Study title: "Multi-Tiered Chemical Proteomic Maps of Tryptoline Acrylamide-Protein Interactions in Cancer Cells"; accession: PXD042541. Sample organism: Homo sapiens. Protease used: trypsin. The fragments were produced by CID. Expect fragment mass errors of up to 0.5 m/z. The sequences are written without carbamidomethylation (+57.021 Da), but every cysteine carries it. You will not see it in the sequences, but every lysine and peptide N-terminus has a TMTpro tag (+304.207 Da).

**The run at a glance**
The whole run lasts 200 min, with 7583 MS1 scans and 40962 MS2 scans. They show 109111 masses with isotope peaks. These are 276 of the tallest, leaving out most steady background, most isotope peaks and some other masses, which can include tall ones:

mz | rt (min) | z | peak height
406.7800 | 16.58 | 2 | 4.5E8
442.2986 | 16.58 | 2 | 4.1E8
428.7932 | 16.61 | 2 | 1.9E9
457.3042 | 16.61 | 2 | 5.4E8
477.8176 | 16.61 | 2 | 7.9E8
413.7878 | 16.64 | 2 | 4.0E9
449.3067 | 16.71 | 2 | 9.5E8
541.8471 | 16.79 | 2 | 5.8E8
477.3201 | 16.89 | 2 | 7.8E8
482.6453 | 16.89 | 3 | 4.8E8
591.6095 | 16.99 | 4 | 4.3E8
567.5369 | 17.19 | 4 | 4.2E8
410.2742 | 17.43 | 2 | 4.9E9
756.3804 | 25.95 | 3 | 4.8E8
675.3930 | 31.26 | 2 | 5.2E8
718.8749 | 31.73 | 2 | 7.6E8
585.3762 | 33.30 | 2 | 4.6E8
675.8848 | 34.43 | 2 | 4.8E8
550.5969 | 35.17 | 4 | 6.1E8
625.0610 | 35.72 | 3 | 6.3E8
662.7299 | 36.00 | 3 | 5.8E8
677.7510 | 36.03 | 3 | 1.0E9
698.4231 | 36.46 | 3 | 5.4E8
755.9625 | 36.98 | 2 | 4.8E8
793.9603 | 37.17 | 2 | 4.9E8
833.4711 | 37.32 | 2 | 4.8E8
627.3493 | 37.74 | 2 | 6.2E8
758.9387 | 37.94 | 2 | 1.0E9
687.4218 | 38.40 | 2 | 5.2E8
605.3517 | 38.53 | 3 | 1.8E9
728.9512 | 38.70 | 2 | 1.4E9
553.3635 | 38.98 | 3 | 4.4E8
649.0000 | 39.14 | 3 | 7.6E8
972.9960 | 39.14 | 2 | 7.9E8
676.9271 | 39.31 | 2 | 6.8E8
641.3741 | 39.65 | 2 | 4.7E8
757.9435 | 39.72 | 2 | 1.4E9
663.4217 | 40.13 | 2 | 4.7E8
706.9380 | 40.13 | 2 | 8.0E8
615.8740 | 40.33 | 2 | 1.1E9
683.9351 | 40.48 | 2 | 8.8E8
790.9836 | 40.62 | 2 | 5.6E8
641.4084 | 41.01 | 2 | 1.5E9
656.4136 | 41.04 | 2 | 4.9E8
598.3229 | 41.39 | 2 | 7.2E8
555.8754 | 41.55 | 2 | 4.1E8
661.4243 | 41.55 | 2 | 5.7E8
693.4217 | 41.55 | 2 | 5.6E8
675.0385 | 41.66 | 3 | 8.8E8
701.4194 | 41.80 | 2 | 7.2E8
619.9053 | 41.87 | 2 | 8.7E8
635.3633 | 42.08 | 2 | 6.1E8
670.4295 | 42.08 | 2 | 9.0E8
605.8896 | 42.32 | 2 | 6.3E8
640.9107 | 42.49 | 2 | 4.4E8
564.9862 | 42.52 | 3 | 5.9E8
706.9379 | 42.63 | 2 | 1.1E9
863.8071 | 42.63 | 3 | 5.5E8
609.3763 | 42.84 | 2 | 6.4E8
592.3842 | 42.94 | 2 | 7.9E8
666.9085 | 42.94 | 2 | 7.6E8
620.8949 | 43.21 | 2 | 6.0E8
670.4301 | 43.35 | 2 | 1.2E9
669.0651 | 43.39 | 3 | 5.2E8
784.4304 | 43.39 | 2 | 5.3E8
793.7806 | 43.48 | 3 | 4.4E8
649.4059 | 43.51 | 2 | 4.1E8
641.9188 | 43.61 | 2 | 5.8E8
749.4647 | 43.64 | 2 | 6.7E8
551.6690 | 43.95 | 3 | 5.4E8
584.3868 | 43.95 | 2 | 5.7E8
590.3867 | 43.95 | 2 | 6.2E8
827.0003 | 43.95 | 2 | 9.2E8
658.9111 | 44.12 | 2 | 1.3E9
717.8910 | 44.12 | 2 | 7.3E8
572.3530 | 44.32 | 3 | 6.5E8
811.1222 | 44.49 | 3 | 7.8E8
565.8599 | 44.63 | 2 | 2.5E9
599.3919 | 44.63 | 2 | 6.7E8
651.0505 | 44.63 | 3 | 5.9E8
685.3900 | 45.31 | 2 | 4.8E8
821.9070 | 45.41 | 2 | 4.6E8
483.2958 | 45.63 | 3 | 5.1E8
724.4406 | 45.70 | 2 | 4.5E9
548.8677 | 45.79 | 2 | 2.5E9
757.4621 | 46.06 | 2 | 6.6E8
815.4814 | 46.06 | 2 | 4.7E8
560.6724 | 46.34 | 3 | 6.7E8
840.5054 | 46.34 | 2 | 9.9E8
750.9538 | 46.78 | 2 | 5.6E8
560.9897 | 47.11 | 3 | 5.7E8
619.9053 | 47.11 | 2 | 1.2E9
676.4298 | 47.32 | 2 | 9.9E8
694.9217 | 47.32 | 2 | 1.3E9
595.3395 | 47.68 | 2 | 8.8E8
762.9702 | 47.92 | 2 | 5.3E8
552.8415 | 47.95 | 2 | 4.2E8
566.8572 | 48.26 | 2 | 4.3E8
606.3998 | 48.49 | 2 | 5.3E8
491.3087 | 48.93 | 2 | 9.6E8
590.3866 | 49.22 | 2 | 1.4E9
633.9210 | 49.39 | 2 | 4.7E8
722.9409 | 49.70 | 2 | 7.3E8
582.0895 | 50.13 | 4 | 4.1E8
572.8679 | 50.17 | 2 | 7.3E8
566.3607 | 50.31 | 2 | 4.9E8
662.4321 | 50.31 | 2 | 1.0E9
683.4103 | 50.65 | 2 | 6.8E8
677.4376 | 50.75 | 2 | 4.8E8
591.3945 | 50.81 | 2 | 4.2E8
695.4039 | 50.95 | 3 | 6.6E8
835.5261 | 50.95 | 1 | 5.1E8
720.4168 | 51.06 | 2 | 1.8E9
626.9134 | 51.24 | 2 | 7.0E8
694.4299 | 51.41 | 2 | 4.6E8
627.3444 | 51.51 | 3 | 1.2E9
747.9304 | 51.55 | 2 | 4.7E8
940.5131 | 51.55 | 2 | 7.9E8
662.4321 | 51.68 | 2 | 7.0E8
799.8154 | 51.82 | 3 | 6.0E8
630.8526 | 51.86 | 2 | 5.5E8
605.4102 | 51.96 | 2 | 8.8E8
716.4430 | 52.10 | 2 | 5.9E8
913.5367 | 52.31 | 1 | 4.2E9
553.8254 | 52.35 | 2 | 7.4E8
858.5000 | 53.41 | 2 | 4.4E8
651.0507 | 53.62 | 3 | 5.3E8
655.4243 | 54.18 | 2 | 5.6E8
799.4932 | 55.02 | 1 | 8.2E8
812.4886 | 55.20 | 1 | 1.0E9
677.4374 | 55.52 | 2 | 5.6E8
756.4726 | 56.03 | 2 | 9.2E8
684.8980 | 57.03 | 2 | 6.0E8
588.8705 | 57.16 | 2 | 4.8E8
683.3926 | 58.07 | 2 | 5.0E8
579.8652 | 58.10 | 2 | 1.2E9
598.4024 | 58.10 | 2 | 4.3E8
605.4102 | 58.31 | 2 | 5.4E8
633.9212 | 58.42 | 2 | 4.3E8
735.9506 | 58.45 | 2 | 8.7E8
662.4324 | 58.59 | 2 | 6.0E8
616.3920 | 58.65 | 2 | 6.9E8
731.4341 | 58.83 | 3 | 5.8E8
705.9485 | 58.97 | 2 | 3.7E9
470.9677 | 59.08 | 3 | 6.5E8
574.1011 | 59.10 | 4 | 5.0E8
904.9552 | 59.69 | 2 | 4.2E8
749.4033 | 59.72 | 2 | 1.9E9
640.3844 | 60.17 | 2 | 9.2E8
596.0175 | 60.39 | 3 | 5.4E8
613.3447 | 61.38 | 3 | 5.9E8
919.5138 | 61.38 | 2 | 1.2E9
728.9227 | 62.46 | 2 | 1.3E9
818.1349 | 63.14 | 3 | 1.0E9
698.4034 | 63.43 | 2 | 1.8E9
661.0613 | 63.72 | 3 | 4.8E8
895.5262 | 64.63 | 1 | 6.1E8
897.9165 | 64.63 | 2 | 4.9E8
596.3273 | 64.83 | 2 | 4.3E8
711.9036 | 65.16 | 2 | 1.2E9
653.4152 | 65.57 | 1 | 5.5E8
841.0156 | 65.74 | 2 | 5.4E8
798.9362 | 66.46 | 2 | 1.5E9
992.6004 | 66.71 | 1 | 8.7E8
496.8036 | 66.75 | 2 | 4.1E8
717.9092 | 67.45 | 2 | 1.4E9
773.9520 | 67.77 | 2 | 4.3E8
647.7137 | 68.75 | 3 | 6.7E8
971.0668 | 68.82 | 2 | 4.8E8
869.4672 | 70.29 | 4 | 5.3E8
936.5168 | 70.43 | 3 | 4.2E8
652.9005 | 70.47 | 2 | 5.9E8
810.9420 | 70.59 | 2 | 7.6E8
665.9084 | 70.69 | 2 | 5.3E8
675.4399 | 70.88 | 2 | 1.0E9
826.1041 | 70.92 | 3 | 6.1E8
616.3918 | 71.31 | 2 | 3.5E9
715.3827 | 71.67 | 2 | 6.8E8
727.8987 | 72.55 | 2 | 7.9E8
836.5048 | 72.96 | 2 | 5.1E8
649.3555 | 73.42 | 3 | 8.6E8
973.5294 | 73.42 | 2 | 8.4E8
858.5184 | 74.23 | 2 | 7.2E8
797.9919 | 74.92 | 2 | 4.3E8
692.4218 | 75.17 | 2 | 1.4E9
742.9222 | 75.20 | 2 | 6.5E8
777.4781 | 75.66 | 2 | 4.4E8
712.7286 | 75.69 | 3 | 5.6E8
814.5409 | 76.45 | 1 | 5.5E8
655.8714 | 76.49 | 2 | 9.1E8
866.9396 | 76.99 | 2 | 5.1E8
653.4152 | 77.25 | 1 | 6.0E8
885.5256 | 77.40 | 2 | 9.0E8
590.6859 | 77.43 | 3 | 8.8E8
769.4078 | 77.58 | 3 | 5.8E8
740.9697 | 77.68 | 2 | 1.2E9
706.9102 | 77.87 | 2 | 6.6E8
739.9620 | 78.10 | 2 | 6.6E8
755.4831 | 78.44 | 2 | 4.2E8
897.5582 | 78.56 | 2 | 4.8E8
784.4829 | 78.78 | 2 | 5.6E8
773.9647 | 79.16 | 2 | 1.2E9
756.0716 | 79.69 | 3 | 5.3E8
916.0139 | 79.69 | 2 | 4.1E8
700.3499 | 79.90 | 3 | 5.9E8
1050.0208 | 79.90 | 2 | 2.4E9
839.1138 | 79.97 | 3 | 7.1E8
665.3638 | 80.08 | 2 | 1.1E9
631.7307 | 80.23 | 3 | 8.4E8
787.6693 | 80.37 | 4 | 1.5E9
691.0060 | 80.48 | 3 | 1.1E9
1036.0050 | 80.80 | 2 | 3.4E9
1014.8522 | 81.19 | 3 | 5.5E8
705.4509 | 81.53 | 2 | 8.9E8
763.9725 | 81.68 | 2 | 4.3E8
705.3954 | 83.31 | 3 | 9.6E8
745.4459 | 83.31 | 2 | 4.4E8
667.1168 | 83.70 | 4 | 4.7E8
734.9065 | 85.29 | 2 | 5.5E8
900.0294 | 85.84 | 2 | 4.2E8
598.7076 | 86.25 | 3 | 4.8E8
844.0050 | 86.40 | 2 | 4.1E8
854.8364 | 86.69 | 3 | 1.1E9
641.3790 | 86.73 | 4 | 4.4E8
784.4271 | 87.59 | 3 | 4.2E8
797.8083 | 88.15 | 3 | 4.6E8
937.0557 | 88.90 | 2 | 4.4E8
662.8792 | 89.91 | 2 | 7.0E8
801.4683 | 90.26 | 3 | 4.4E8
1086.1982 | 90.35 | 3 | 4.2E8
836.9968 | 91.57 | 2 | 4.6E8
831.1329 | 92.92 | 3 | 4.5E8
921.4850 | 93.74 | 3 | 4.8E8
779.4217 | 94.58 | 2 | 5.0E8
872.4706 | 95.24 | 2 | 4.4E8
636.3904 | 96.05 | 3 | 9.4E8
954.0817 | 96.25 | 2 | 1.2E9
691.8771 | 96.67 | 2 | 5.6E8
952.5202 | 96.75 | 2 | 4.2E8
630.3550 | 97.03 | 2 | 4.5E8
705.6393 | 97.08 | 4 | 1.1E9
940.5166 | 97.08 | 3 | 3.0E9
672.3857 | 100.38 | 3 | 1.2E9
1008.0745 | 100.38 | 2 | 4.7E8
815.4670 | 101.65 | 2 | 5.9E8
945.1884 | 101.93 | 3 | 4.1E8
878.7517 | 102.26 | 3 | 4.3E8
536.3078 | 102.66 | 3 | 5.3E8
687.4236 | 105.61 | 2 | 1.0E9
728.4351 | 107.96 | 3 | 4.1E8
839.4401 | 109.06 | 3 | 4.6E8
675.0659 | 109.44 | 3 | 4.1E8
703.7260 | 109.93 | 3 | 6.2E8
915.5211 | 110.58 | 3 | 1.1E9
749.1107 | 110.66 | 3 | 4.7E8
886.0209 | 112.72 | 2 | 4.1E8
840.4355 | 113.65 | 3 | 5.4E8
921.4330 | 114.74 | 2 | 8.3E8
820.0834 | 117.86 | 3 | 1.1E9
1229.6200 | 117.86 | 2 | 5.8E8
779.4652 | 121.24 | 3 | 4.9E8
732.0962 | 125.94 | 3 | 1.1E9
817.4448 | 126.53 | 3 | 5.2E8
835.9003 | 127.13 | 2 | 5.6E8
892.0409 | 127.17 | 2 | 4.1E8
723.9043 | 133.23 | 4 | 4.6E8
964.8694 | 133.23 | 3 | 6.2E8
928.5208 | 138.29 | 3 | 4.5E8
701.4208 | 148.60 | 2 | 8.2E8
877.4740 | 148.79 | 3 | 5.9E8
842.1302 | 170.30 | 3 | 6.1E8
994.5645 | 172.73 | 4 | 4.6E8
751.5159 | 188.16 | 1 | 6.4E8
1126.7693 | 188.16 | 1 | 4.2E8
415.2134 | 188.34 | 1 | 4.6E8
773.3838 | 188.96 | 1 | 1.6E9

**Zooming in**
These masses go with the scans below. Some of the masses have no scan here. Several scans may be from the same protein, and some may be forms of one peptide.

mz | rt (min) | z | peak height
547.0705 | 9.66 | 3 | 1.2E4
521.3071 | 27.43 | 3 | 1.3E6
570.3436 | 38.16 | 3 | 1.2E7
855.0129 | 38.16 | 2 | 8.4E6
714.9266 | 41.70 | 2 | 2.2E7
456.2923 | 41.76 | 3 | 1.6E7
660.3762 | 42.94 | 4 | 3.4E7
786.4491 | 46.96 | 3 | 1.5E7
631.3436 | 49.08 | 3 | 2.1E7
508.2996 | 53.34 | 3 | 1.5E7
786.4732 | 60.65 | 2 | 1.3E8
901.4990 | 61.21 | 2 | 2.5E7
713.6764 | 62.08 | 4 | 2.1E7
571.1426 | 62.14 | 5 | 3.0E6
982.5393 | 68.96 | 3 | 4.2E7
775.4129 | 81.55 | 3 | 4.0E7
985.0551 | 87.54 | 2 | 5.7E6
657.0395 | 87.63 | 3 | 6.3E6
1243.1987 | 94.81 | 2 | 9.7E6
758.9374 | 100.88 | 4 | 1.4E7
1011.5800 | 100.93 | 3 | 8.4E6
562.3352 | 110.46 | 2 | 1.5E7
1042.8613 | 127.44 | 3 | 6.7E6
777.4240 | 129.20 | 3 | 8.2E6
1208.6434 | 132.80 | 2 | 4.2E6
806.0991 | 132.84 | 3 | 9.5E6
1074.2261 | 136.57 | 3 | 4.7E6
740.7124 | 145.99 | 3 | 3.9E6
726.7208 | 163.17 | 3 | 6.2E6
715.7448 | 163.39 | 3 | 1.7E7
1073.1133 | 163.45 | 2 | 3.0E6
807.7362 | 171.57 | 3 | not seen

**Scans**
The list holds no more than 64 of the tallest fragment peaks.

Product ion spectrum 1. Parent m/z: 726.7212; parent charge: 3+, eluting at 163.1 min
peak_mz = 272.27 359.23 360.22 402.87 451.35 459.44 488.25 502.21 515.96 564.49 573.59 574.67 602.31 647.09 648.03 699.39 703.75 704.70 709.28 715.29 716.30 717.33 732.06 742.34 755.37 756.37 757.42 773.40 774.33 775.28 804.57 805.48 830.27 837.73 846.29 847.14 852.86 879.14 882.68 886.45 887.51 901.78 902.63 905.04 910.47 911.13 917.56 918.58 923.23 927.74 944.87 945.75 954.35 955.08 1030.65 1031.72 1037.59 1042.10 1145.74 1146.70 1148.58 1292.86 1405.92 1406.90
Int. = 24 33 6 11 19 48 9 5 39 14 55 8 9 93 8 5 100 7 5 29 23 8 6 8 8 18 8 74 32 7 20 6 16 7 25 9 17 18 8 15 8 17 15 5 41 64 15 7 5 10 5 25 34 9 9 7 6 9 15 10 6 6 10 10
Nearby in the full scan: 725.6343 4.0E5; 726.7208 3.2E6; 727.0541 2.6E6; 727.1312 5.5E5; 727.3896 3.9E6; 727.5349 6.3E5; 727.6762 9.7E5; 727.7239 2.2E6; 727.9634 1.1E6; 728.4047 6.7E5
Labelled peaks:
y2+ +PR 272.27
y3+ +S 359.23
y4+ +E 488.25
y5+ +N 602.31
y7+ +GN 773.40
y8+ +I 886.45
y10+ +DF 1148.58
b4+ 804.57
b4++ 402.87
b5+ +I 917.56
b5++ 459.44
b6+ +L 1030.65
b6++ 515.96
b7+ +D 1145.74
b7++ 573.59
b8+ +F 1292.86
b8++ 647.09
b9+ +I 1405.92
b9++ 703.75
b10++ +G 732.06
b12++ +NN 846.29
b13++ +E 910.47
b14++ +S 954.35
y6-NH3+ 699.39
y7-H2O+ 755.37
y7-NH3+ 756.37
b13-H2O++ 901.78
y3+ M+1 360.22
y7-NH3+ M+1 757.42
y7+ M+1 774.33
b4+ M+1 805.48
y8+ M+1 887.51
b5+ M+1 918.58
b6+ M+1 1031.72
b7+ M+1 1146.70
b9+ M+1 1406.90
Interpretation: LEQEILDFIGNNESPR (99%)
Source protein: R3H domain-containing protein 1 (R3HDM1, Q15032)

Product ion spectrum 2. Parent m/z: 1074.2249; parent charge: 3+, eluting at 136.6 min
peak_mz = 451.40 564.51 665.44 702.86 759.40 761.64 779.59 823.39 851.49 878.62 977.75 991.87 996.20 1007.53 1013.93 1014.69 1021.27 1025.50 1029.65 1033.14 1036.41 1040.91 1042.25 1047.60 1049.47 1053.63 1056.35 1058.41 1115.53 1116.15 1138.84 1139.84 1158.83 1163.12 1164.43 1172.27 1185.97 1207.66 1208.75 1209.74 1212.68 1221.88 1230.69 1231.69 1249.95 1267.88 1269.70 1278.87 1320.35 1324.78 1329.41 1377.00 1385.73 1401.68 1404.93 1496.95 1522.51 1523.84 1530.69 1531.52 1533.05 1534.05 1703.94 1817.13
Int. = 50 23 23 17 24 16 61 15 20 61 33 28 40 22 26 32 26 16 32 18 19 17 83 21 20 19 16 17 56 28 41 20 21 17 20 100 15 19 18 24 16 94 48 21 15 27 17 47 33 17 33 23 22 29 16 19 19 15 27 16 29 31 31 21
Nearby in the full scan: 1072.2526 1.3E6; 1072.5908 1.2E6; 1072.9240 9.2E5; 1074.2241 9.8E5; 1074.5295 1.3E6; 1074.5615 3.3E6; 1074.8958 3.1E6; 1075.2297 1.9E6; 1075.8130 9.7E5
Labelled peaks:
y1+ +K 451.40
y2+ +L 564.51
y3+ +T 665.44
y4+ +N 779.59
y5+ +V 878.62
y6+ +L 991.87
y7+ +F 1138.84
y8+ +E 1267.88
y9+ +H 1404.93
y15++ 996.20
y16++ +D 1053.63
y18++ +YT 1185.97
b5+ 851.49
b6+ +Y 1014.69
b8+ +TD 1230.69
b13+ 1703.94
b15++ +LH 977.75
b16++ +E 1042.25
b18++ +FL 1172.27
b19++ +V 1221.88
b20++ +N 1278.87
b21++ +T 1329.41
b22++ +L 1385.73
y4-H2O+ 761.64
b16-H2O++ 1033.14
b18-H2O++ 1163.12
b20-H2O++ 1269.70
b21-H2O++ 1320.35
b22-H2O++ 1377.00
y16+++ or y9++ 702.86
b7+ or b17++ 1115.53
b8-H2O+ or b19-H2O++ 1212.68
y8-H2O+ or y19++ 1249.95
b10-NH3+ or y22++ 1401.68
y7+ M+1 1139.84
b8+ M+1 1231.69
Interpretation: DSSQEYTDSTGIDLHEFLVNTLK (99%)
Source protein: R3H domain-containing protein 1 (R3HDM1, Q15032) (or a close relative)

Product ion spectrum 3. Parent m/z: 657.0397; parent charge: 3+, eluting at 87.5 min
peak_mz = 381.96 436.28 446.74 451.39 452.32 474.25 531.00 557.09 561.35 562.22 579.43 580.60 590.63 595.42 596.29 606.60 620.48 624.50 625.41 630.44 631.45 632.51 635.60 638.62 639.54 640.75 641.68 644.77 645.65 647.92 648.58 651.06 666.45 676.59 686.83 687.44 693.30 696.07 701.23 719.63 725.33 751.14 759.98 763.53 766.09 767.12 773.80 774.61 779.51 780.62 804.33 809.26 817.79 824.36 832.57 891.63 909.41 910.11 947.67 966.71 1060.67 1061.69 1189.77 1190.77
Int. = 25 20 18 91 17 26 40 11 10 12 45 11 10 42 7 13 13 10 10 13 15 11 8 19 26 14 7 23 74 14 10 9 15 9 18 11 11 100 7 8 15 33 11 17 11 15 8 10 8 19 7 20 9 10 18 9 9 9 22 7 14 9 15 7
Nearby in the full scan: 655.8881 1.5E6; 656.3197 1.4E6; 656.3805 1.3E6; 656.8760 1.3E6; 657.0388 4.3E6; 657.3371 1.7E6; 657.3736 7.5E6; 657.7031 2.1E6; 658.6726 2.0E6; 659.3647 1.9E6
Labelled peaks:
y1+ +K 451.39
y2+ +Q 579.43
y3+ +S 666.45
y4+ +N 780.62
b1+ +M 436.28
b5+ 832.57
b6+ +D 947.67
b6++ 474.25
b7+ +L 1060.67
b7++ 531.00
b8+ +E 1189.77
b8++ 595.42
b10++ +NS 696.07
b11++ +Q 759.98
y4-NH3+ 763.53
b11-H2O++ 751.14
y1+ M+1 452.32
y2+ M+1 580.60
b7+ M+1 1061.69
b8+ M+1 1190.77
Interpretation: MPVSIDLENSQK (99%)
Source protein: Msx2-interacting protein (SPEN, Q96T58)

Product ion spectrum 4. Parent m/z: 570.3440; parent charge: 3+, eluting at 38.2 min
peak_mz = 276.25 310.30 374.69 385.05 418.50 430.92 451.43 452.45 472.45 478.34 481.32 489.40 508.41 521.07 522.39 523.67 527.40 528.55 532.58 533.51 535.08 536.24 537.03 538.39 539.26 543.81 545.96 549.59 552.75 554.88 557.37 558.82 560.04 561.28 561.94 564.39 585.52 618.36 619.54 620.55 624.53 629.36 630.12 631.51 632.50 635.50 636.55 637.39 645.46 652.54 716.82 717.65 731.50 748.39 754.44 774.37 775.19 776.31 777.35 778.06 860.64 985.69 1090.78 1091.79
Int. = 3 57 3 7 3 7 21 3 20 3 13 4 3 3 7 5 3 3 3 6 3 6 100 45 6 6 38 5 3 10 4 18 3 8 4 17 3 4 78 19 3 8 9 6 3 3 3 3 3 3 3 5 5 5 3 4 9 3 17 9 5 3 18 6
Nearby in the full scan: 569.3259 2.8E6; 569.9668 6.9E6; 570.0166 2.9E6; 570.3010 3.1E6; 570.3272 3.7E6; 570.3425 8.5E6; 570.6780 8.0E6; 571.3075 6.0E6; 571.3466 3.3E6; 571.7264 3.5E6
Labelled peaks:
y1+ +K 451.43
y2+ +A 522.39
y3+ +P 619.54
y3++ 310.30
y6++ +QTE 489.40
b1+ +L 418.50
b3+ +QV 645.46
b5+ +SQ 860.64
b6++ +T 481.32
b7+ +E 1090.78
b7++ 545.96
b9++ +PA 630.12
b6-H2O++ 472.45
b7-H2O++ 537.03
precursor-H2O+++ 564.39
y1+ M+1 452.45
y3+ M+1 620.55
b7+ M+1 1091.79
Interpretation: LQVSQTEPAK (99%)
Source protein: Msx2-interacting protein (SPEN, Q96T58)

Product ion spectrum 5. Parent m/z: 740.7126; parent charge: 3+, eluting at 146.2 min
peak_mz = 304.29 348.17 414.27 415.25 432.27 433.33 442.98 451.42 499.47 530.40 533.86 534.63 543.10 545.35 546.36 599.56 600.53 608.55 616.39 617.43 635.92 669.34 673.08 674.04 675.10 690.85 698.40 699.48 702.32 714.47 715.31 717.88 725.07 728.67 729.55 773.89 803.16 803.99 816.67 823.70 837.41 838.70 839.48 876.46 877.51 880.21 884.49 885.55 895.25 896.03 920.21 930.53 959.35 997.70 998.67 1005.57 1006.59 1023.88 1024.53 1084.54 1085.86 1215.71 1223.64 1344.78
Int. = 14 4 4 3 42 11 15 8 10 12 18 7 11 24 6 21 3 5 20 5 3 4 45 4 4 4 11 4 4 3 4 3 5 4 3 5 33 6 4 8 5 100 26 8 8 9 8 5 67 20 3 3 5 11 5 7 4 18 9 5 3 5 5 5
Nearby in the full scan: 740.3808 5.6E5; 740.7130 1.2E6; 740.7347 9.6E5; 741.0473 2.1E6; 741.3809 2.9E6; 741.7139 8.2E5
Labelled peaks:
y2+ +ER 304.29
y3+ +Q 432.27
y4+ +L 545.35
y5+ +A 616.39
y7+ +ME 876.46
y8+ +E 1005.57
y10+ +SM 1223.64
b3+ +GPA 530.40
b5+ +PA 698.40
b6+ +W 884.49
b6++ 442.98
b7+ +L 997.70
b7++ 499.47
b8+ +S 1084.54
b8++ 543.10
b9+ +M 1215.71
b9++ 608.55
b10+ +E 1344.78
b10++ 673.08
b12++ +ME 803.16
b13++ +A 838.70
b14++ +L 895.25
b16++ +QE 1023.88
y3-H2O+ 414.27
b8-H2O++ 533.86
b9-H2O++ 599.56
y3+ M+1 433.33
y4+ M+1 546.36
y5+ M+1 617.43
b5+ M+1 699.48
b6+ M+1 885.55
b7+ M+1 998.67
y8+ M+1 1006.59
Interpretation: GPAPAWLSMEMEALQER (99%)
Source protein: FIGNL1-interacting regulator of recombination and mitosis (FIRRM, Q9NSG2)

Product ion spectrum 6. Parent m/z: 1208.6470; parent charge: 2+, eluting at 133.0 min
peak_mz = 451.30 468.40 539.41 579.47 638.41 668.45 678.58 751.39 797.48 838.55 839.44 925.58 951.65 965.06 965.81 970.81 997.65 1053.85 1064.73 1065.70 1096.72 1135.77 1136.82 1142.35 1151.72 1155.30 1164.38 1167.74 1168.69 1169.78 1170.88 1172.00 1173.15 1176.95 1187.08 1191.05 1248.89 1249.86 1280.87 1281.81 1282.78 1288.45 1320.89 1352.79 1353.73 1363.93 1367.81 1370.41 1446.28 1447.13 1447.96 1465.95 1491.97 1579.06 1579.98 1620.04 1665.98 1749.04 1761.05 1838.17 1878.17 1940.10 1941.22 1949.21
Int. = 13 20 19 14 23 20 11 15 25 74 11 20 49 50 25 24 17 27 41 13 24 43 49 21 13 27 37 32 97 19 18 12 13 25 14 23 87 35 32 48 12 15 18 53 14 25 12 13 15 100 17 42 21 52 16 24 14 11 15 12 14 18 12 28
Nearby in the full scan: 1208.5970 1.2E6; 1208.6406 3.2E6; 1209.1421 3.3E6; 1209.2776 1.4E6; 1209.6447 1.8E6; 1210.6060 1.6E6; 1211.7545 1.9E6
Labelled peaks:
y5+ 638.41
y7+ +SI 838.55
y8+ +L 951.65
y9+ +L 1064.73
y10+ +A 1135.77
y11+ +L 1248.89
y12+ +D 1363.93
y13+ +Q 1491.97
y14+ +Q 1620.04
y15+ +E 1749.04
y16+ +E 1878.17
y17+ +A 1949.21
b1+ +Y 468.40
b2+ +A 539.41
b3+ +E 668.45
b4+ +E 797.48
b5+ +Q 925.58
b7+ +QD 1168.69
b8+ +L 1281.81
b9+ +A 1352.79
b10+ +L 1465.95
b11+ +L 1579.06
b12+ +S 1665.98
b7-NH3+ 1151.72
b13-H2O+ 1761.05
a14+ 1838.17
y7+ M+1 839.44
y9+ M+1 1065.70
b7+ M+1 1169.78
y11+ M+1 1249.86
b8+ M+1 1282.78
b9+ M+1 1353.73
b11+ M+1 1579.98
Interpretation: YAEEQQDLALLSISTFQR (99%)
Source protein: AP-3 complex subunit beta-1 (AP3B1, O00203) (or a close relative)

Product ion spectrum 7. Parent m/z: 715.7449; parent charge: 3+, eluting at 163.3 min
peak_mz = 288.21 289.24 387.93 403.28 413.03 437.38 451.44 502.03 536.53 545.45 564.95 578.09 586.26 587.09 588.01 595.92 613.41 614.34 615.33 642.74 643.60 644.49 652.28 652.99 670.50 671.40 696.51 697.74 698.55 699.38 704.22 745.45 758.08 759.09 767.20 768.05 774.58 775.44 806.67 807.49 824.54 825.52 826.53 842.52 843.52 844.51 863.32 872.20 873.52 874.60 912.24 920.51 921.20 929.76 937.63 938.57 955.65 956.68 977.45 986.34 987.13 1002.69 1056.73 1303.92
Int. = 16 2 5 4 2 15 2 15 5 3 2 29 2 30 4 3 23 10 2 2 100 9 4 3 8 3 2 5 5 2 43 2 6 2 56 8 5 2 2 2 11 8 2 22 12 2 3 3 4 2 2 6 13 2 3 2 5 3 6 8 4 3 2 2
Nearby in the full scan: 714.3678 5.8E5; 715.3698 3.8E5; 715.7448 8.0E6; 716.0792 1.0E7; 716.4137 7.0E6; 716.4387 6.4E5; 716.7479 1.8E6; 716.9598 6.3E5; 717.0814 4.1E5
Labelled peaks:
y2+ +IR 288.21
y3+ +D 403.28
y5+ +PL 613.41
y7+ +QT 842.52
y8+ +L 955.65
y9+ +T 1056.73
b5+ 774.58
b6+ +V 873.52
b6++ 437.38
b7+ +E 1002.69
b7++ 502.03
b8++ +S 545.45
b9++ +T 595.92
b12++ +LQT 767.20
b14++ +PL 872.20
b16++ +DI 986.34
y7-H2O+ 824.54
y8-H2O+ 937.63
b8-H2O++ 536.53
b9-H2O++ 587.09
b10-H2O++ 643.60
b12-H2O++ 758.08
b15-H2O++ 920.51
y5+ M+1 614.34
b5+ M+1 775.44
y7+ M+1 843.52
b6+ M+1 874.60
y8+ M+1 956.68
Interpretation: GLVEAVESTLQTPLDIR (99%)
Source protein: Tripartite motif-containing protein 14 (TRIM14, Q14142)

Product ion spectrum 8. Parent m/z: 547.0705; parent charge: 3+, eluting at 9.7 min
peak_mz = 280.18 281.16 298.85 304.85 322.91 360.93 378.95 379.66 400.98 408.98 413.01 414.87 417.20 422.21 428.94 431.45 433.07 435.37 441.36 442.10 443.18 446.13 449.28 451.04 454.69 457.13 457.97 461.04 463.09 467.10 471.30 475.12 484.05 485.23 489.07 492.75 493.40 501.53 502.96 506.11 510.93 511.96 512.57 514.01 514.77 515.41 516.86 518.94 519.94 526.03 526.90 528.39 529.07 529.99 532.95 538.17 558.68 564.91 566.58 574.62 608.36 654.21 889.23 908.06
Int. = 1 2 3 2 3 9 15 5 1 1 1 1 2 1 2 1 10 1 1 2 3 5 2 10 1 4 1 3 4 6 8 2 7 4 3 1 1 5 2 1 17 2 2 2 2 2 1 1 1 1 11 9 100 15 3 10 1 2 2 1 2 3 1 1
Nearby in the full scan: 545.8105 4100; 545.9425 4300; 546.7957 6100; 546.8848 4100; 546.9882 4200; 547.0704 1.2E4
Labelled peaks: none made
Interpretation: unknown

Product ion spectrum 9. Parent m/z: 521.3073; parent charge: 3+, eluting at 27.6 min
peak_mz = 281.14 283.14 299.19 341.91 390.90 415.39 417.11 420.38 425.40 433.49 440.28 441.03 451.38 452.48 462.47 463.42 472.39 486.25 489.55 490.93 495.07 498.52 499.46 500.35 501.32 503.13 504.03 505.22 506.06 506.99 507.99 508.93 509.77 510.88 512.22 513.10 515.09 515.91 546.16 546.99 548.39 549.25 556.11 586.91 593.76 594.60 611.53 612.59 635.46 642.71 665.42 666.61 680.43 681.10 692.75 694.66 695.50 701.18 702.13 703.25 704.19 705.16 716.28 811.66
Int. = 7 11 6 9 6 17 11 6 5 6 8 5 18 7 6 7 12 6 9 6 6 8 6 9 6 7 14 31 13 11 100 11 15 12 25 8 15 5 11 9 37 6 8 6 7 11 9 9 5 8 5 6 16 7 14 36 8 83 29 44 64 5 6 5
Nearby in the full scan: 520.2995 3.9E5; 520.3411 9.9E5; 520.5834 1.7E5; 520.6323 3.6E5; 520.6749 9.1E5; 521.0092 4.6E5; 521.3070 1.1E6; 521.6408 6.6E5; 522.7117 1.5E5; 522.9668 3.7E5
Labelled peaks: none made
Interpretation: unidentified

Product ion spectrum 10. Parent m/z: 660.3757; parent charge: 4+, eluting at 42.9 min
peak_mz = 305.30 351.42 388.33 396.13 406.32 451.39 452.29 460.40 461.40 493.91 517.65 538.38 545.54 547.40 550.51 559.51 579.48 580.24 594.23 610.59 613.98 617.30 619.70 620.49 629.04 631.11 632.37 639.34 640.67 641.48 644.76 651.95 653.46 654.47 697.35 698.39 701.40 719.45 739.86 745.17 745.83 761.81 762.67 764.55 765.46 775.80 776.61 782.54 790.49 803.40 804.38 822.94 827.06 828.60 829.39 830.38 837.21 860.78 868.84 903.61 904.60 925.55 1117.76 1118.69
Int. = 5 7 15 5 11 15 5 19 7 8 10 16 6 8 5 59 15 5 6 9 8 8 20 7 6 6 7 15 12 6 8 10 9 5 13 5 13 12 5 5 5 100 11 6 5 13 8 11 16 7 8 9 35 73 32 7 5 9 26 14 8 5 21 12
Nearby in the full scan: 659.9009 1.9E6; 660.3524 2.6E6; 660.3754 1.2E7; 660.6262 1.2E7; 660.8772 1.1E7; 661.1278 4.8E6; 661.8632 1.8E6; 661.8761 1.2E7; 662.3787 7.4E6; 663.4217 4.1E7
Labelled peaks:
y1+ +K 451.39
y2+ +S 538.38
y3+ +D 653.46
y4+ +E 782.54
y5++ +H 460.40
y7++ +PT 559.51
y8++ +K 775.80
y8+++ 517.65
y9++ +W 868.84
y9+++ 579.48
b1+ +T 406.32
b4+ +PSE 719.45
b5+ +A 790.49
b6+ +L 903.61
b7++ +W 545.54
b8++ +K 761.81
b10++ +PT 860.78
y4-H2O+ 764.55
b4-H2O+ or b13+++ 701.40
y1+ M+1 452.29
y3+ M+1 654.47
b6+ M+1 904.60
Interpretation: TPSEALWKPTHEDSK (99%)
Source protein: General transcription factor 3C polypeptide 4 (GTF3C4, Q9UKN8)

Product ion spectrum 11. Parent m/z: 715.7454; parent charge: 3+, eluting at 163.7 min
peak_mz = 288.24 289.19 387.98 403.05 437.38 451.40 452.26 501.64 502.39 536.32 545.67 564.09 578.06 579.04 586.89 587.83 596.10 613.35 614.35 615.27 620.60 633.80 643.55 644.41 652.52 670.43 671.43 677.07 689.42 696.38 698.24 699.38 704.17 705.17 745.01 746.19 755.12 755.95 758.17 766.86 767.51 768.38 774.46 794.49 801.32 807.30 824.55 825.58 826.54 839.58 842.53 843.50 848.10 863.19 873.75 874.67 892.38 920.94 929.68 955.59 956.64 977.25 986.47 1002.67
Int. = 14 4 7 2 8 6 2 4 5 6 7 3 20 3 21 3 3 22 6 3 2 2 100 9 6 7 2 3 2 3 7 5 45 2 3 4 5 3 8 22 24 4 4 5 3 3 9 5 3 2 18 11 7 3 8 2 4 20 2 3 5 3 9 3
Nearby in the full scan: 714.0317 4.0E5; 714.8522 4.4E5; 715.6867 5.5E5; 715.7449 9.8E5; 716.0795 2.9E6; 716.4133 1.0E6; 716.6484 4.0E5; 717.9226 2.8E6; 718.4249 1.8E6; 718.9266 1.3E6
Same precursor as scan 7 and at about the same time. Recurring here: that scan's b6+, b7+, b12++, b16++, y2+, y5+, y7+ and y8+.
Labelled peaks:
y2+ +IR 288.24
y5+ +PLD 613.35
y7+ +QT 842.53
y8+ +L 955.59
b5+ 774.46
b6+ +V 873.75
b7+ +E 1002.67
b12++ 766.86
b16++ 986.47
y7-H2O+ 824.55
b9-H2O++ 586.89
b10-H2O++ 643.55
b12-H2O++ 758.17
b15-H2O++ or b15-NH3++ 920.94
y5+ M+1 614.35
y7+ M+1 843.50
b6+ M+1 874.67
Interpretation: GLVEAVESTLQTPLDIR (90%)
Source protein: Tripartite motif-containing protein 14 (TRIM14, Q14142)

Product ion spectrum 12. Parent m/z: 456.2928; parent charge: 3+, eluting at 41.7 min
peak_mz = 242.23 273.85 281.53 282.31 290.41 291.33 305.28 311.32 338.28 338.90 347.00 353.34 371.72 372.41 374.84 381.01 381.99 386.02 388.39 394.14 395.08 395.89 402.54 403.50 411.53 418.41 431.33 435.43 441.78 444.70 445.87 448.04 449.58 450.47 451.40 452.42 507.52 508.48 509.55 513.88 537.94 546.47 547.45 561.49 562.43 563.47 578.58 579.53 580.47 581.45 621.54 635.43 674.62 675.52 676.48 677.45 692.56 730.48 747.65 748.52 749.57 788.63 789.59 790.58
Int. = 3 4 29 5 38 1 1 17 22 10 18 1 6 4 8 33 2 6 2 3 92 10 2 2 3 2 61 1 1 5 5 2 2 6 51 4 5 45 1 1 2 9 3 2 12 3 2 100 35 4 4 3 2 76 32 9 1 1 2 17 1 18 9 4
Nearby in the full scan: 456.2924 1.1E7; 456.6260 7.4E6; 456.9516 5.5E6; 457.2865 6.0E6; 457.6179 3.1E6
Labelled peaks:
y1+ +K 451.40
y3+ +GI 621.54
y3++ 311.32
y4++ +A 347.00
b1+ +L 418.41
b3+ +EQ 675.52
y2-H2O+ 546.47
y1+ M+1 452.42
b3+ M+1 676.48
Interpretation: LEQAGIK (40%); LQEAAVK (20%); LAGLEQK (10%)
More than one sequence is compatible with the scan.

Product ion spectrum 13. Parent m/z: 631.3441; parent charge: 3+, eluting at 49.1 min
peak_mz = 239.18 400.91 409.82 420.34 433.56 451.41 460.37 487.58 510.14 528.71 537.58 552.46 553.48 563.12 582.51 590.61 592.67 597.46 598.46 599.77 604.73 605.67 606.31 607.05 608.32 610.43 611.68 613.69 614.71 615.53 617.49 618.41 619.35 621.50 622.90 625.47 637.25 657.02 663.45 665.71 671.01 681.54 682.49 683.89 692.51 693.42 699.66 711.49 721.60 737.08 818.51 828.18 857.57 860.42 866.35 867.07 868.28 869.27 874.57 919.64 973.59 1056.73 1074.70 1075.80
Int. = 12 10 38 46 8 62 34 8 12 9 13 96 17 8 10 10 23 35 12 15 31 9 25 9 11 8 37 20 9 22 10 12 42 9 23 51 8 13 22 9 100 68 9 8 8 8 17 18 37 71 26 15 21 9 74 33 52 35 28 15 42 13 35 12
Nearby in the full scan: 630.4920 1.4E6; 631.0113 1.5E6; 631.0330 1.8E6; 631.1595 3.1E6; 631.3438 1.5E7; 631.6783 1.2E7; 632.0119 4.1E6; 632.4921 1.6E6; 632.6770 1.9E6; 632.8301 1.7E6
Labelled peaks:
y1+ +K 451.41
y2+ +T 552.46
y3+ +E 681.54
y4+ +H 818.51
y4++ 409.82
y5+ +T 919.64
y5++ 460.37
y6++ +V 510.14
y10++ 737.08
b1+ +N(deam) 420.34
b4+ +FGS 711.49
b5+ +Y 874.57
b6+ +V 973.59
b6++ 487.58
b7+ +T 1074.70
b9++ +HE 671.01
b10++ +T 721.60
y7-H2O++ 582.51
b8-H2O++ 597.46
b8++ or b3-H2O+ 606.31
y9++ or y3-H2O+ 663.45
precursor-H2O+++ 625.47
y2+ M+1 553.48
y3+ M+1 682.49
b7+ M+1 1075.80
Interpretation: N(deam)FGSYVTHETK (99%)
Source protein: Dynein light chain 1, cytoplasmic (DYNLL1, P63167) (or a close relative)

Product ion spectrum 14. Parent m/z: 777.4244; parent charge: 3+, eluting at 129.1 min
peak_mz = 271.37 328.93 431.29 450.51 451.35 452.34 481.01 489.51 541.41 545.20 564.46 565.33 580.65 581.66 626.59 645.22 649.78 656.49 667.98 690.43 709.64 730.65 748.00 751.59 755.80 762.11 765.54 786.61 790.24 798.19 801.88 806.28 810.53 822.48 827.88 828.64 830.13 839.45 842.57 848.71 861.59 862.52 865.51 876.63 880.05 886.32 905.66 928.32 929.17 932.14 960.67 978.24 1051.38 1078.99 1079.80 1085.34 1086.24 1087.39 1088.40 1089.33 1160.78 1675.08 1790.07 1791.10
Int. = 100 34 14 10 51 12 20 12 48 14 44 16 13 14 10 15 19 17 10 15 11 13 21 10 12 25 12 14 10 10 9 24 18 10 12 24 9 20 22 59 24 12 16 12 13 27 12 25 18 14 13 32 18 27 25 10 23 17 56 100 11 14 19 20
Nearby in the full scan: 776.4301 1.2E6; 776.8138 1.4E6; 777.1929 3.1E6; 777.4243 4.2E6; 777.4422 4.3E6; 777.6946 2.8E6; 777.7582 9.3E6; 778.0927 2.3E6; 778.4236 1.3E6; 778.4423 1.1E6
Labelled peaks:
y4+ 541.41
y4++ 271.37
y5+ +D 656.49
y5++ 328.93
y18++ 978.24
b2+ +AL 489.51
b4+ +LQ 730.65
b5+ +M 861.59
b6+ +V 960.67
b6++ 481.01
b8+ +EA 1160.78
b10++ +AG 645.22
b14+ 1675.08
b15+ +D 1790.07
b18++ +PLR 1078.99
b5+ M+1 862.52
b15+ M+1 1791.10
Interpretation: ALLQMVEAAGAAEDDPLRR (99%)
Source protein: Anion exchange protein 2 (SLC4A2, P04920)

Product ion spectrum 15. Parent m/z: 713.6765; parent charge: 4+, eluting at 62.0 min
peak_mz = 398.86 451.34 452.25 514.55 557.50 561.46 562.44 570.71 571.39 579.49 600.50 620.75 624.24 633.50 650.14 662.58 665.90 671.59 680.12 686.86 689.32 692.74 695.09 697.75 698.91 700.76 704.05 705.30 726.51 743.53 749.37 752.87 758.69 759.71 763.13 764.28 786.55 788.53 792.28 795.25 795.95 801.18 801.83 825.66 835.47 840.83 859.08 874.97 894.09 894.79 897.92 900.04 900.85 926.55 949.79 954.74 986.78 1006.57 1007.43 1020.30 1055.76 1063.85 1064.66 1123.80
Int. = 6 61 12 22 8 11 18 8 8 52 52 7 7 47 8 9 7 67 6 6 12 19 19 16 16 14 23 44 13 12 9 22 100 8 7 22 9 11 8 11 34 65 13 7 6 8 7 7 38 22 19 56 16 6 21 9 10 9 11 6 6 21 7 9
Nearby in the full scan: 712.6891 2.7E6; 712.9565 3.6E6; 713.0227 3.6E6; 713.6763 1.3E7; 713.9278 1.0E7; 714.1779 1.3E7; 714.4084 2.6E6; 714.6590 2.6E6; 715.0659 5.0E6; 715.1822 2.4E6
Labelled peaks:
y1+ +K 451.34
y2+ +Q 579.49
y3+ +F 726.51
y5+ +NN 954.74
b3++ +KKE 650.14
b6++ +LEE 835.47
b7++ +E 900.04
b7+++ 600.50
b8++ +V 949.79
b8+++ 633.50
b9++ +N 1006.57
b9+++ 671.59
b10++ +N 1063.85
b11+++ +F 758.69
b12+++ +Q 801.18
y2-H2O+ 561.46
y2-NH3+ 562.44
y1+ M+1 452.25
Interpretation: KKELEEEVNNFQK (99%)
Source protein: Septin-11 (SEPTIN11, Q9NVA2)

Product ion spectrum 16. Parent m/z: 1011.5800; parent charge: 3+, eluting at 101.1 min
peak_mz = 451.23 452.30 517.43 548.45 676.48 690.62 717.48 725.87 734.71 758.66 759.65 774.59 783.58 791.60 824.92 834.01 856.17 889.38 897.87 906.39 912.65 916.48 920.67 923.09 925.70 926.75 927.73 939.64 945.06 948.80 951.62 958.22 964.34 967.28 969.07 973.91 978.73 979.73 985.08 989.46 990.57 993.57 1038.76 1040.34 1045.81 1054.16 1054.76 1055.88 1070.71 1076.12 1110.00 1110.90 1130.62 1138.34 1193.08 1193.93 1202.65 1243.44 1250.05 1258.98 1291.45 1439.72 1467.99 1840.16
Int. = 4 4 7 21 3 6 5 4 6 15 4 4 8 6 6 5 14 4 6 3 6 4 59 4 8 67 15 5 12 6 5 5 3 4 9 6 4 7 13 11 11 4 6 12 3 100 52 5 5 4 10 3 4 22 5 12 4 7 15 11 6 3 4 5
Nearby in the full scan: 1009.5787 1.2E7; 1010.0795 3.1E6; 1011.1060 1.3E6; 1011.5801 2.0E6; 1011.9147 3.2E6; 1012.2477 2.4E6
Labelled peaks:
y4+ 758.66
y6+ +PA 926.75
y9+ +PAV 1193.93
b4+ 774.59
b7+ +APQ 1070.71
b10++ +PVI 690.62
b12++ +AM 791.60
b13++ +E 856.17
b14+ +E 1840.16
b14++ 920.67
b15++ +P 969.07
b17++ +AV 1054.16
b19++ +PA 1138.34
y2+ or b2+ 548.45
y4+ M+1 759.65
y6+ M+1 927.73
Interpretation: RSPEAPQPVIAMEEPAVPAPLPK (99%)
Source protein: Hematopoietic lineage cell-specific protein (HCLS1, P14317)

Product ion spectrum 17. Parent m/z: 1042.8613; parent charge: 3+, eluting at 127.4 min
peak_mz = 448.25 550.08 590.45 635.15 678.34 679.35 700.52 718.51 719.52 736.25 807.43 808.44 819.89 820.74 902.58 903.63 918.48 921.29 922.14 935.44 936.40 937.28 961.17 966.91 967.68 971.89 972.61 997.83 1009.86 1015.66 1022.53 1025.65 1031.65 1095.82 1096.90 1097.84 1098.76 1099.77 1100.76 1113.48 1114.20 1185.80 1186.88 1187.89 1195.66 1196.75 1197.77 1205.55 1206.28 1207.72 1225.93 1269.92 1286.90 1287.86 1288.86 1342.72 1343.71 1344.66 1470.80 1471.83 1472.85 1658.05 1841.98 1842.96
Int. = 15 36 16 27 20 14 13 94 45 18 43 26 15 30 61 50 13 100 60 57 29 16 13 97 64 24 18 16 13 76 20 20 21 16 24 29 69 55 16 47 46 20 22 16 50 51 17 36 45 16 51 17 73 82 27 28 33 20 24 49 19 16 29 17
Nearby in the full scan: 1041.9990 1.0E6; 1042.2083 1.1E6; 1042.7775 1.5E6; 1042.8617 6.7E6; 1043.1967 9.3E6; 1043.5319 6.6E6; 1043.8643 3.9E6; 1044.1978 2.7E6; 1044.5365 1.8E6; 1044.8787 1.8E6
Labelled peaks:
y4+ 448.25
y6+ +DD 678.34
y7+ +E 807.43
y8+ +Q 935.44
y10+ +FL 1195.66
y11+ +F 1342.72
y12+ +Q 1470.80
y16++ 921.29
y17++ +T 971.89
y20++ +PVS 1113.48
y22++ +PS 1205.55
b3+ +ALT 590.45
b4+ +Q 718.51
b6+ +PS 902.58
b8+ +PV 1098.76
b8++ 550.08
b9+ +S 1185.80
b10+ +T 1286.90
b16++ 966.91
b18++ +FL 1096.90
y8-NH3+ 918.48
b4-H2O+ 700.52
b12++ or y12++ 736.25
b4+ M+1 719.52
y7+ M+1 808.44
y8+ M+1 936.40
b8+ M+1 1099.77
Interpretation: ALTQPSPVSTPSSVQFFLQEDDSADR (99%)
Source protein: Anion exchange protein 2 (SLC4A2, P04920)

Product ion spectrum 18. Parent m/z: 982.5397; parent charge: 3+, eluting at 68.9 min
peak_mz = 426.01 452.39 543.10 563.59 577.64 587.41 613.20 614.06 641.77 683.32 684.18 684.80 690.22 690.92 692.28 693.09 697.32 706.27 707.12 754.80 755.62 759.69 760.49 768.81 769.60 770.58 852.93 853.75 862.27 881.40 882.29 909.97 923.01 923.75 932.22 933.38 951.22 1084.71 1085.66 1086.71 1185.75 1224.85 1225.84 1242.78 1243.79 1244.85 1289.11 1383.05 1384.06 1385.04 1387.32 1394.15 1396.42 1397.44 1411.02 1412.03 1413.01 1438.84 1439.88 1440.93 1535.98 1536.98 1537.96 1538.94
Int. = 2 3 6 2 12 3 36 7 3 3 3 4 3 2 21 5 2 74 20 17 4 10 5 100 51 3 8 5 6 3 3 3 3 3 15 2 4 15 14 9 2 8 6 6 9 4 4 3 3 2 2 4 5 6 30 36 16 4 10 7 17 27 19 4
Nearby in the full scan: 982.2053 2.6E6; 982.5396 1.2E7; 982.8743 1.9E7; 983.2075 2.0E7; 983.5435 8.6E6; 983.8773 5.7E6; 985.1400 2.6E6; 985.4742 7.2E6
Labelled peaks:
y5+ 587.41
y10+ 1084.71
y10++ 543.10
y11+ +T 1185.75
y12+ +G 1242.78
y14+ +PV 1438.84
y15+ +P 1535.98
y15++ 768.81
b2++ +KI 426.01
b5++ +SSE 577.64
b6+ +A 1224.85
b6++ 613.20
b7+ +W 1411.02
b7++ 706.27
b8++ +P 754.80
b11++ +PVG 881.40
y15-H2O++ 759.69
b6+ M+1 1225.84
Interpretation: KISSEAWPPVGTPPSSESEPVR (90%)
Source protein: Hematopoietic lineage cell-specific protein (HCLS1, P14317)

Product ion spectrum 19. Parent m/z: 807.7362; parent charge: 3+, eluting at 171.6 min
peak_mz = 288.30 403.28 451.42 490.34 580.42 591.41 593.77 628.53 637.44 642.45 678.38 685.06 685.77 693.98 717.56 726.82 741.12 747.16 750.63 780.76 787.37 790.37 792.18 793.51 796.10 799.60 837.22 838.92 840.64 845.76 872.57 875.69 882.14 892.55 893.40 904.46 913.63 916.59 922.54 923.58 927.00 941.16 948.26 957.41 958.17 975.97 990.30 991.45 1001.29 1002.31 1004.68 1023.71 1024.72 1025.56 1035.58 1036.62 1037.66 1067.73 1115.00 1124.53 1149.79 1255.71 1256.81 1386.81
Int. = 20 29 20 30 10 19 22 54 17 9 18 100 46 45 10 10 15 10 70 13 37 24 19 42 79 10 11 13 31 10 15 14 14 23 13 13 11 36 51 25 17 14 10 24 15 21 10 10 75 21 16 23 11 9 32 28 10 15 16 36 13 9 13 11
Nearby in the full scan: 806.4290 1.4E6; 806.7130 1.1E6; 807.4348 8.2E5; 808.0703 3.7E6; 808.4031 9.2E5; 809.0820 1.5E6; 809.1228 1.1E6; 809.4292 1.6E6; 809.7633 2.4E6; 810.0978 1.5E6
Labelled peaks:
y2+ +LR 288.30
y3+ +D 403.28
y4+ +S 490.34
y5+ +T 591.41
y6+ +S 678.38
y7+ +D 793.51
y8+ +E 922.54
y9+ +L 1035.58
b5+ 892.55
b6+ +M 1023.71
b9+ +YSL 1386.81
b9++ 693.98
b10++ +L 750.63
b12++ +ED 872.57
b16++ 1067.73
b17++ +L 1124.53
y8-H2O+ 904.46
b8-H2O+ 1255.71
b9-H2O++ 685.06
b15-H2O++ 1001.29
b5+ M+1 893.40
y8+ M+1 923.58
b6+ M+1 1024.72
Interpretation: FLDPDMYSLLEDSTSDLR (99%)
Source protein: GPN-loop GTPase 3 (GPN3, Q9UHW5)

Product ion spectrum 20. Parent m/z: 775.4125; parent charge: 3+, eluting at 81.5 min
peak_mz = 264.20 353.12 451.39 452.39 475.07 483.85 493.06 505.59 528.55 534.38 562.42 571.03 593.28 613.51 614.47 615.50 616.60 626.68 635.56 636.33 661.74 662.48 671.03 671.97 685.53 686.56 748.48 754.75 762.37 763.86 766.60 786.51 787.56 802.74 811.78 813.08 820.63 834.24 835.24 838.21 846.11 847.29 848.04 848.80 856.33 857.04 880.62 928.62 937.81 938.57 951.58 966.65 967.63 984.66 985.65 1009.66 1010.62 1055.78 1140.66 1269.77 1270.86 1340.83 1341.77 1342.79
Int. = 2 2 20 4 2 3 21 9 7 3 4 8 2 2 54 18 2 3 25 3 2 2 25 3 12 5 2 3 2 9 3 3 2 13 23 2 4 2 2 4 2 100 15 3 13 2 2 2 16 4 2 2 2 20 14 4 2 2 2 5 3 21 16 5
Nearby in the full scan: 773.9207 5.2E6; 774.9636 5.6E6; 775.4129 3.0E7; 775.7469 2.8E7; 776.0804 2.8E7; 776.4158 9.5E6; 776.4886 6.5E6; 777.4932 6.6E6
Labelled peaks:
y1+ +K 451.39
y2+ +Y 614.47
y3+ +A 685.53
y4+ +T 786.51
y6+ +PT 984.66
y6++ 493.06
y7+ +A 1055.78
y7++ 528.55
b3+ +SAV 562.42
b5+ +GF 766.60
b6+ +N 880.62
b7+ +E 1009.66
b7++ 505.59
b8+ +M 1140.66
b8++ 571.03
b9+ +E 1269.77
b9++ 635.56
b10+ +A 1340.83
b10++ 671.03
b13++ +PTT 820.63
b14++ +A 856.33
b15++ +Y 937.81
y6-H2O+ 966.65
b13-H2O++ 811.78
b14-H2O++ 847.29
a3+ 534.38
y1+ M+1 452.39
y2+ M+1 615.50
y3+ M+1 686.56
y4+ M+1 787.56
y6+ M+1 985.65
b7+ M+1 1010.62
b9+ M+1 1270.86
b10+ M+1 1341.77
Interpretation: SAVGFNEMEAPTTAYK (99%)
Source protein: Hematopoietic lineage cell-specific protein (HCLS1, P14317)

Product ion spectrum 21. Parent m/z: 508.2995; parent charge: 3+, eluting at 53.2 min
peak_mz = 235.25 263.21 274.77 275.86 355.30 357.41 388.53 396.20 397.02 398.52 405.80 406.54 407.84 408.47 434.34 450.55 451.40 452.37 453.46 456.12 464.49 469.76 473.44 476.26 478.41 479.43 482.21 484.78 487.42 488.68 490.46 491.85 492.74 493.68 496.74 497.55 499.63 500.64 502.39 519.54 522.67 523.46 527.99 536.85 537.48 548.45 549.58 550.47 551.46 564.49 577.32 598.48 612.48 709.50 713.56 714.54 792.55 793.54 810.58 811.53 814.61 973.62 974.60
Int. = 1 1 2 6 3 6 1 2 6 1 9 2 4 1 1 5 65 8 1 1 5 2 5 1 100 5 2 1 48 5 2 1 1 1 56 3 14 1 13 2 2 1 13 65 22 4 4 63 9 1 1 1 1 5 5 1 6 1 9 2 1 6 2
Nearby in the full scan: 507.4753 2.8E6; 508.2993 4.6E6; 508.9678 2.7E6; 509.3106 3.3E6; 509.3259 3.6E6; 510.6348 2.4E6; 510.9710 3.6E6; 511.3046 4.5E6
Labelled peaks:
y1+ +K 451.40
y2+ +V 550.47
y2++ 275.86
y3+ +Y 713.56
y3++ 357.41
y4+ +T 814.61
y4++ 407.84
b3+ +EFQ 709.50
b4+ +T 810.58
b4++ 405.80
b5+ +Y 973.62
b5++ 487.42
b6++ +V 536.85
b4-H2O+ 792.55
b5-H2O++ 478.41
b6-H2O++ 527.99
precursor-H2O+++ 502.39
y1+ M+1 452.37
y2+ M+1 551.46
y3+ M+1 714.54
b4+ M+1 811.53
b5+ M+1 974.60
Interpretation: EFQTYVK (99%)
Source protein: AP-3 complex subunit beta-1 (AP3B1, O00203)

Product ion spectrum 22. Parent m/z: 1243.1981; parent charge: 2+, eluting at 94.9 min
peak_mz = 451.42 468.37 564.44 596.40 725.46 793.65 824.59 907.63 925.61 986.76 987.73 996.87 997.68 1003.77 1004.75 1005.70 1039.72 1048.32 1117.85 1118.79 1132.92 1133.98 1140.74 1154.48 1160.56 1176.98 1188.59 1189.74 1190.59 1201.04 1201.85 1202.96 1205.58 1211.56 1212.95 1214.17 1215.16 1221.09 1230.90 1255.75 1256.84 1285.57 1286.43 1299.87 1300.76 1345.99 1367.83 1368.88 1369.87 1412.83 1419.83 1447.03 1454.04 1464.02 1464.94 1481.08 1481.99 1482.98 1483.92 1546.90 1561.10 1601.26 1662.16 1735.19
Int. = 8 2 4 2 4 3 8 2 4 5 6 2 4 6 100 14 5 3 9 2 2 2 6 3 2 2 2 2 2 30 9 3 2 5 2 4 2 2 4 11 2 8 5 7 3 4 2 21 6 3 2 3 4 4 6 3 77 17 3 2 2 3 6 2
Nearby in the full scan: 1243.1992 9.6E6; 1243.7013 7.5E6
Labelled peaks:
y1+ +K 451.42
y2+ +I 564.44
y4+ +TQ 793.65
y6+ +PN 1004.75
y7+ +I 1117.85
y8+ +L 1230.90
y9+ +D 1345.99
y10+ +T 1447.03
y12+ +TN 1662.16
b3+ +YQE 725.46
b4+ +V 824.59
b5+ +T 925.61
b6+ +N 1039.72
b7+ +T 1140.74
b8+ +D 1255.75
b9+ +L 1368.88
b10+ +I 1481.99
y6-H2O+ 986.76
y6-NH3+ 987.73
y8-H2O+ 1212.95
b10-H2O+ 1464.02
b10-NH3+ 1464.94
y6+ M+1 1005.70
y7+ M+1 1118.79
b8+ M+1 1256.84
b9+ M+1 1369.87
b10+ M+1 1482.98
Interpretation: YQEVTNTDLIPNTQIK (99%)
Source protein: TATA box-binding protein-associated factor RNA polymerase I subunit B (TAF1B, Q53T94)

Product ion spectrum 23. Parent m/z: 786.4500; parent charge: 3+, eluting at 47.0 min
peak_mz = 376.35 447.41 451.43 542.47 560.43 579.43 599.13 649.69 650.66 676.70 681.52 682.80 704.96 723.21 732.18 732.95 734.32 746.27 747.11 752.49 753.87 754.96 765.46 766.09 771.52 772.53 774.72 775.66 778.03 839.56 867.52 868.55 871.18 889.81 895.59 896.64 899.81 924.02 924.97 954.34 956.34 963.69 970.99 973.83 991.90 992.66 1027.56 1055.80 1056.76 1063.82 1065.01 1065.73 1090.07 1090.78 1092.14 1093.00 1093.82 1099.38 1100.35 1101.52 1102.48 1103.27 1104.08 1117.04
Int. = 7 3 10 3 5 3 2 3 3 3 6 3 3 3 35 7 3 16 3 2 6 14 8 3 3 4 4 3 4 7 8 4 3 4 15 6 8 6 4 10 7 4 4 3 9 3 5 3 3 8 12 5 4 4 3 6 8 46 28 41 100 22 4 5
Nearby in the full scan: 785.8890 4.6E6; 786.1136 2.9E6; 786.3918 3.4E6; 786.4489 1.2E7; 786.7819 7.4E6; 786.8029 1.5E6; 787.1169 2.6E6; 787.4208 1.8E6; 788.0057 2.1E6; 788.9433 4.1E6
Labelled peaks:
y1+ +K 451.43
y3+ +TE 681.52
y5+ +GE 867.52
y6++ +K 650.66
y7++ +Y 732.18
y9++ +YD 871.18
y10++ +G 899.81
y12++ +AL 991.90
b1+ +A 376.35
b2+ +A 447.41
b3+ +L 560.43
b6+ +GYD 895.59
b8++ +YK 746.27
b12++ 954.34
b3-H2O+ 542.47
b9-H2O++ 765.46
y5+ M+1 868.55
b6+ M+1 896.64
Interpretation: AALGYDYKGETEK (99%)
Source protein: Hematopoietic lineage cell-specific protein (HCLS1, P14317)

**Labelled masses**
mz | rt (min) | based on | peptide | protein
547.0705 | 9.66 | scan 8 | unknown | -
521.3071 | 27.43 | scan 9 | unknown | -
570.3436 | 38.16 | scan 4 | LQVSQTEPAK | SPEN
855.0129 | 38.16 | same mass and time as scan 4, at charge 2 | LQVSQTEPAK | SPEN
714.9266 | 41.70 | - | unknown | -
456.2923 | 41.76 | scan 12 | LEQAGIK (only a guess) | -
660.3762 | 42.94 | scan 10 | TPSEALWKPTHEDSK | GTF3C4
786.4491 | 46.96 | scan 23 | AALGYDYKGETEK | HCLS1
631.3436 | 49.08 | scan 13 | N(deam)FGSYVTHETK | DYNLL1 (or a close relative)
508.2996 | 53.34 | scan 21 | EFQTYVK | AP3B1
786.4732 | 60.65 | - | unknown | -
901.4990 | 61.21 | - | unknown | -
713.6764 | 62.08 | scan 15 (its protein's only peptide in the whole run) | KKELEEEVNNFQK | SEPTIN11 (rests on one peptide)
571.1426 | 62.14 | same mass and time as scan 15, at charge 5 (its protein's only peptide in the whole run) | KKELEEEVNNFQK | SEPTIN11 (rests on one peptide)
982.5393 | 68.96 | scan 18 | KISSEAWPPVGTPPSSESEPVR | HCLS1
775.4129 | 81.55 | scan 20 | SAVGFNEMEAPTTAYK | HCLS1
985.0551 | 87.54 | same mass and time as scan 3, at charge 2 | MPVSIDLENSQK | SPEN
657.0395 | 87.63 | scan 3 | MPVSIDLENSQK | SPEN
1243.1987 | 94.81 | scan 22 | YQEVTNTDLIPNTQIK | TAF1B
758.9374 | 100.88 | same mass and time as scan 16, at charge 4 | RSPEAPQPVIAMEEPAVPAPLPK | HCLS1
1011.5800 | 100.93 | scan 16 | RSPEAPQPVIAMEEPAVPAPLPK | HCLS1
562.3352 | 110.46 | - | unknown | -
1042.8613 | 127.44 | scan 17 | ALTQPSPVSTPSSVQFFLQEDDSADR | SLC4A2
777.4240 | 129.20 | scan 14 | ALLQMVEAAGAAEDDPLRR | SLC4A2
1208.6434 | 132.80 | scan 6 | YAEEQQDLALLSISTFQR | AP3B1 (or a close relative)
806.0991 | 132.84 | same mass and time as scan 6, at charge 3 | YAEEQQDLALLSISTFQR | AP3B1 (or a close relative)
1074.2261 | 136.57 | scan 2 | DSSQEYTDSTGIDLHEFLVNTLK | R3HDM1 (or a close relative)
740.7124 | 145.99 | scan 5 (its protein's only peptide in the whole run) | GPAPAWLSMEMEALQER | FIRRM (rests on one peptide)
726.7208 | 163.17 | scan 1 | LEQEILDFIGNNESPR | R3HDM1
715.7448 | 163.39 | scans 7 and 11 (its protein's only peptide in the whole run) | GLVEAVESTLQTPLDIR | TRIM14 (rests on one peptide)
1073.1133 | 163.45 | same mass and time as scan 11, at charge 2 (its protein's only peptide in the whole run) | GLVEAVESTLQTPLDIR | TRIM14 (rests on one peptide)
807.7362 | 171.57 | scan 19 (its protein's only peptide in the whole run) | FLDPDMYSLLEDSTSDLR | GPN3 (rests on one peptide)

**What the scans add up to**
- Scans 1 and 2: 2 peptides of R3H domain-containing protein 1 (R3HDM1, Q15032). These scans cover residues 140-162 and 174-189 of its 1099 residues. 1 of the peptides could also come from a close relative.
- Scans 3 and 4: 2 peptides of Msx2-interacting protein (SPEN, Q96T58). These scans cover residues 917-926 and 2625-2636 of its 3664 residues.
- Scans 6 and 21: 2 peptides of AP-3 complex subunit beta-1 (AP3B1, O00203). These scans cover residues 105-122 and 408-414 of its 1094 residues. 1 of the peptides could also come from a close relative.
- Scans 14 and 17: 2 peptides of Anion exchange protein 2 (SLC4A2, P04920). These scans cover residues 139-164 and 659-677 of its 1241 residues.
- Scans 16, 18, 20 and 23: 4 peptides of Hematopoietic lineage cell-specific protein (HCLS1, P14317). These scans cover residues 171-183, 208-223 and 274-318 of its 486 residues.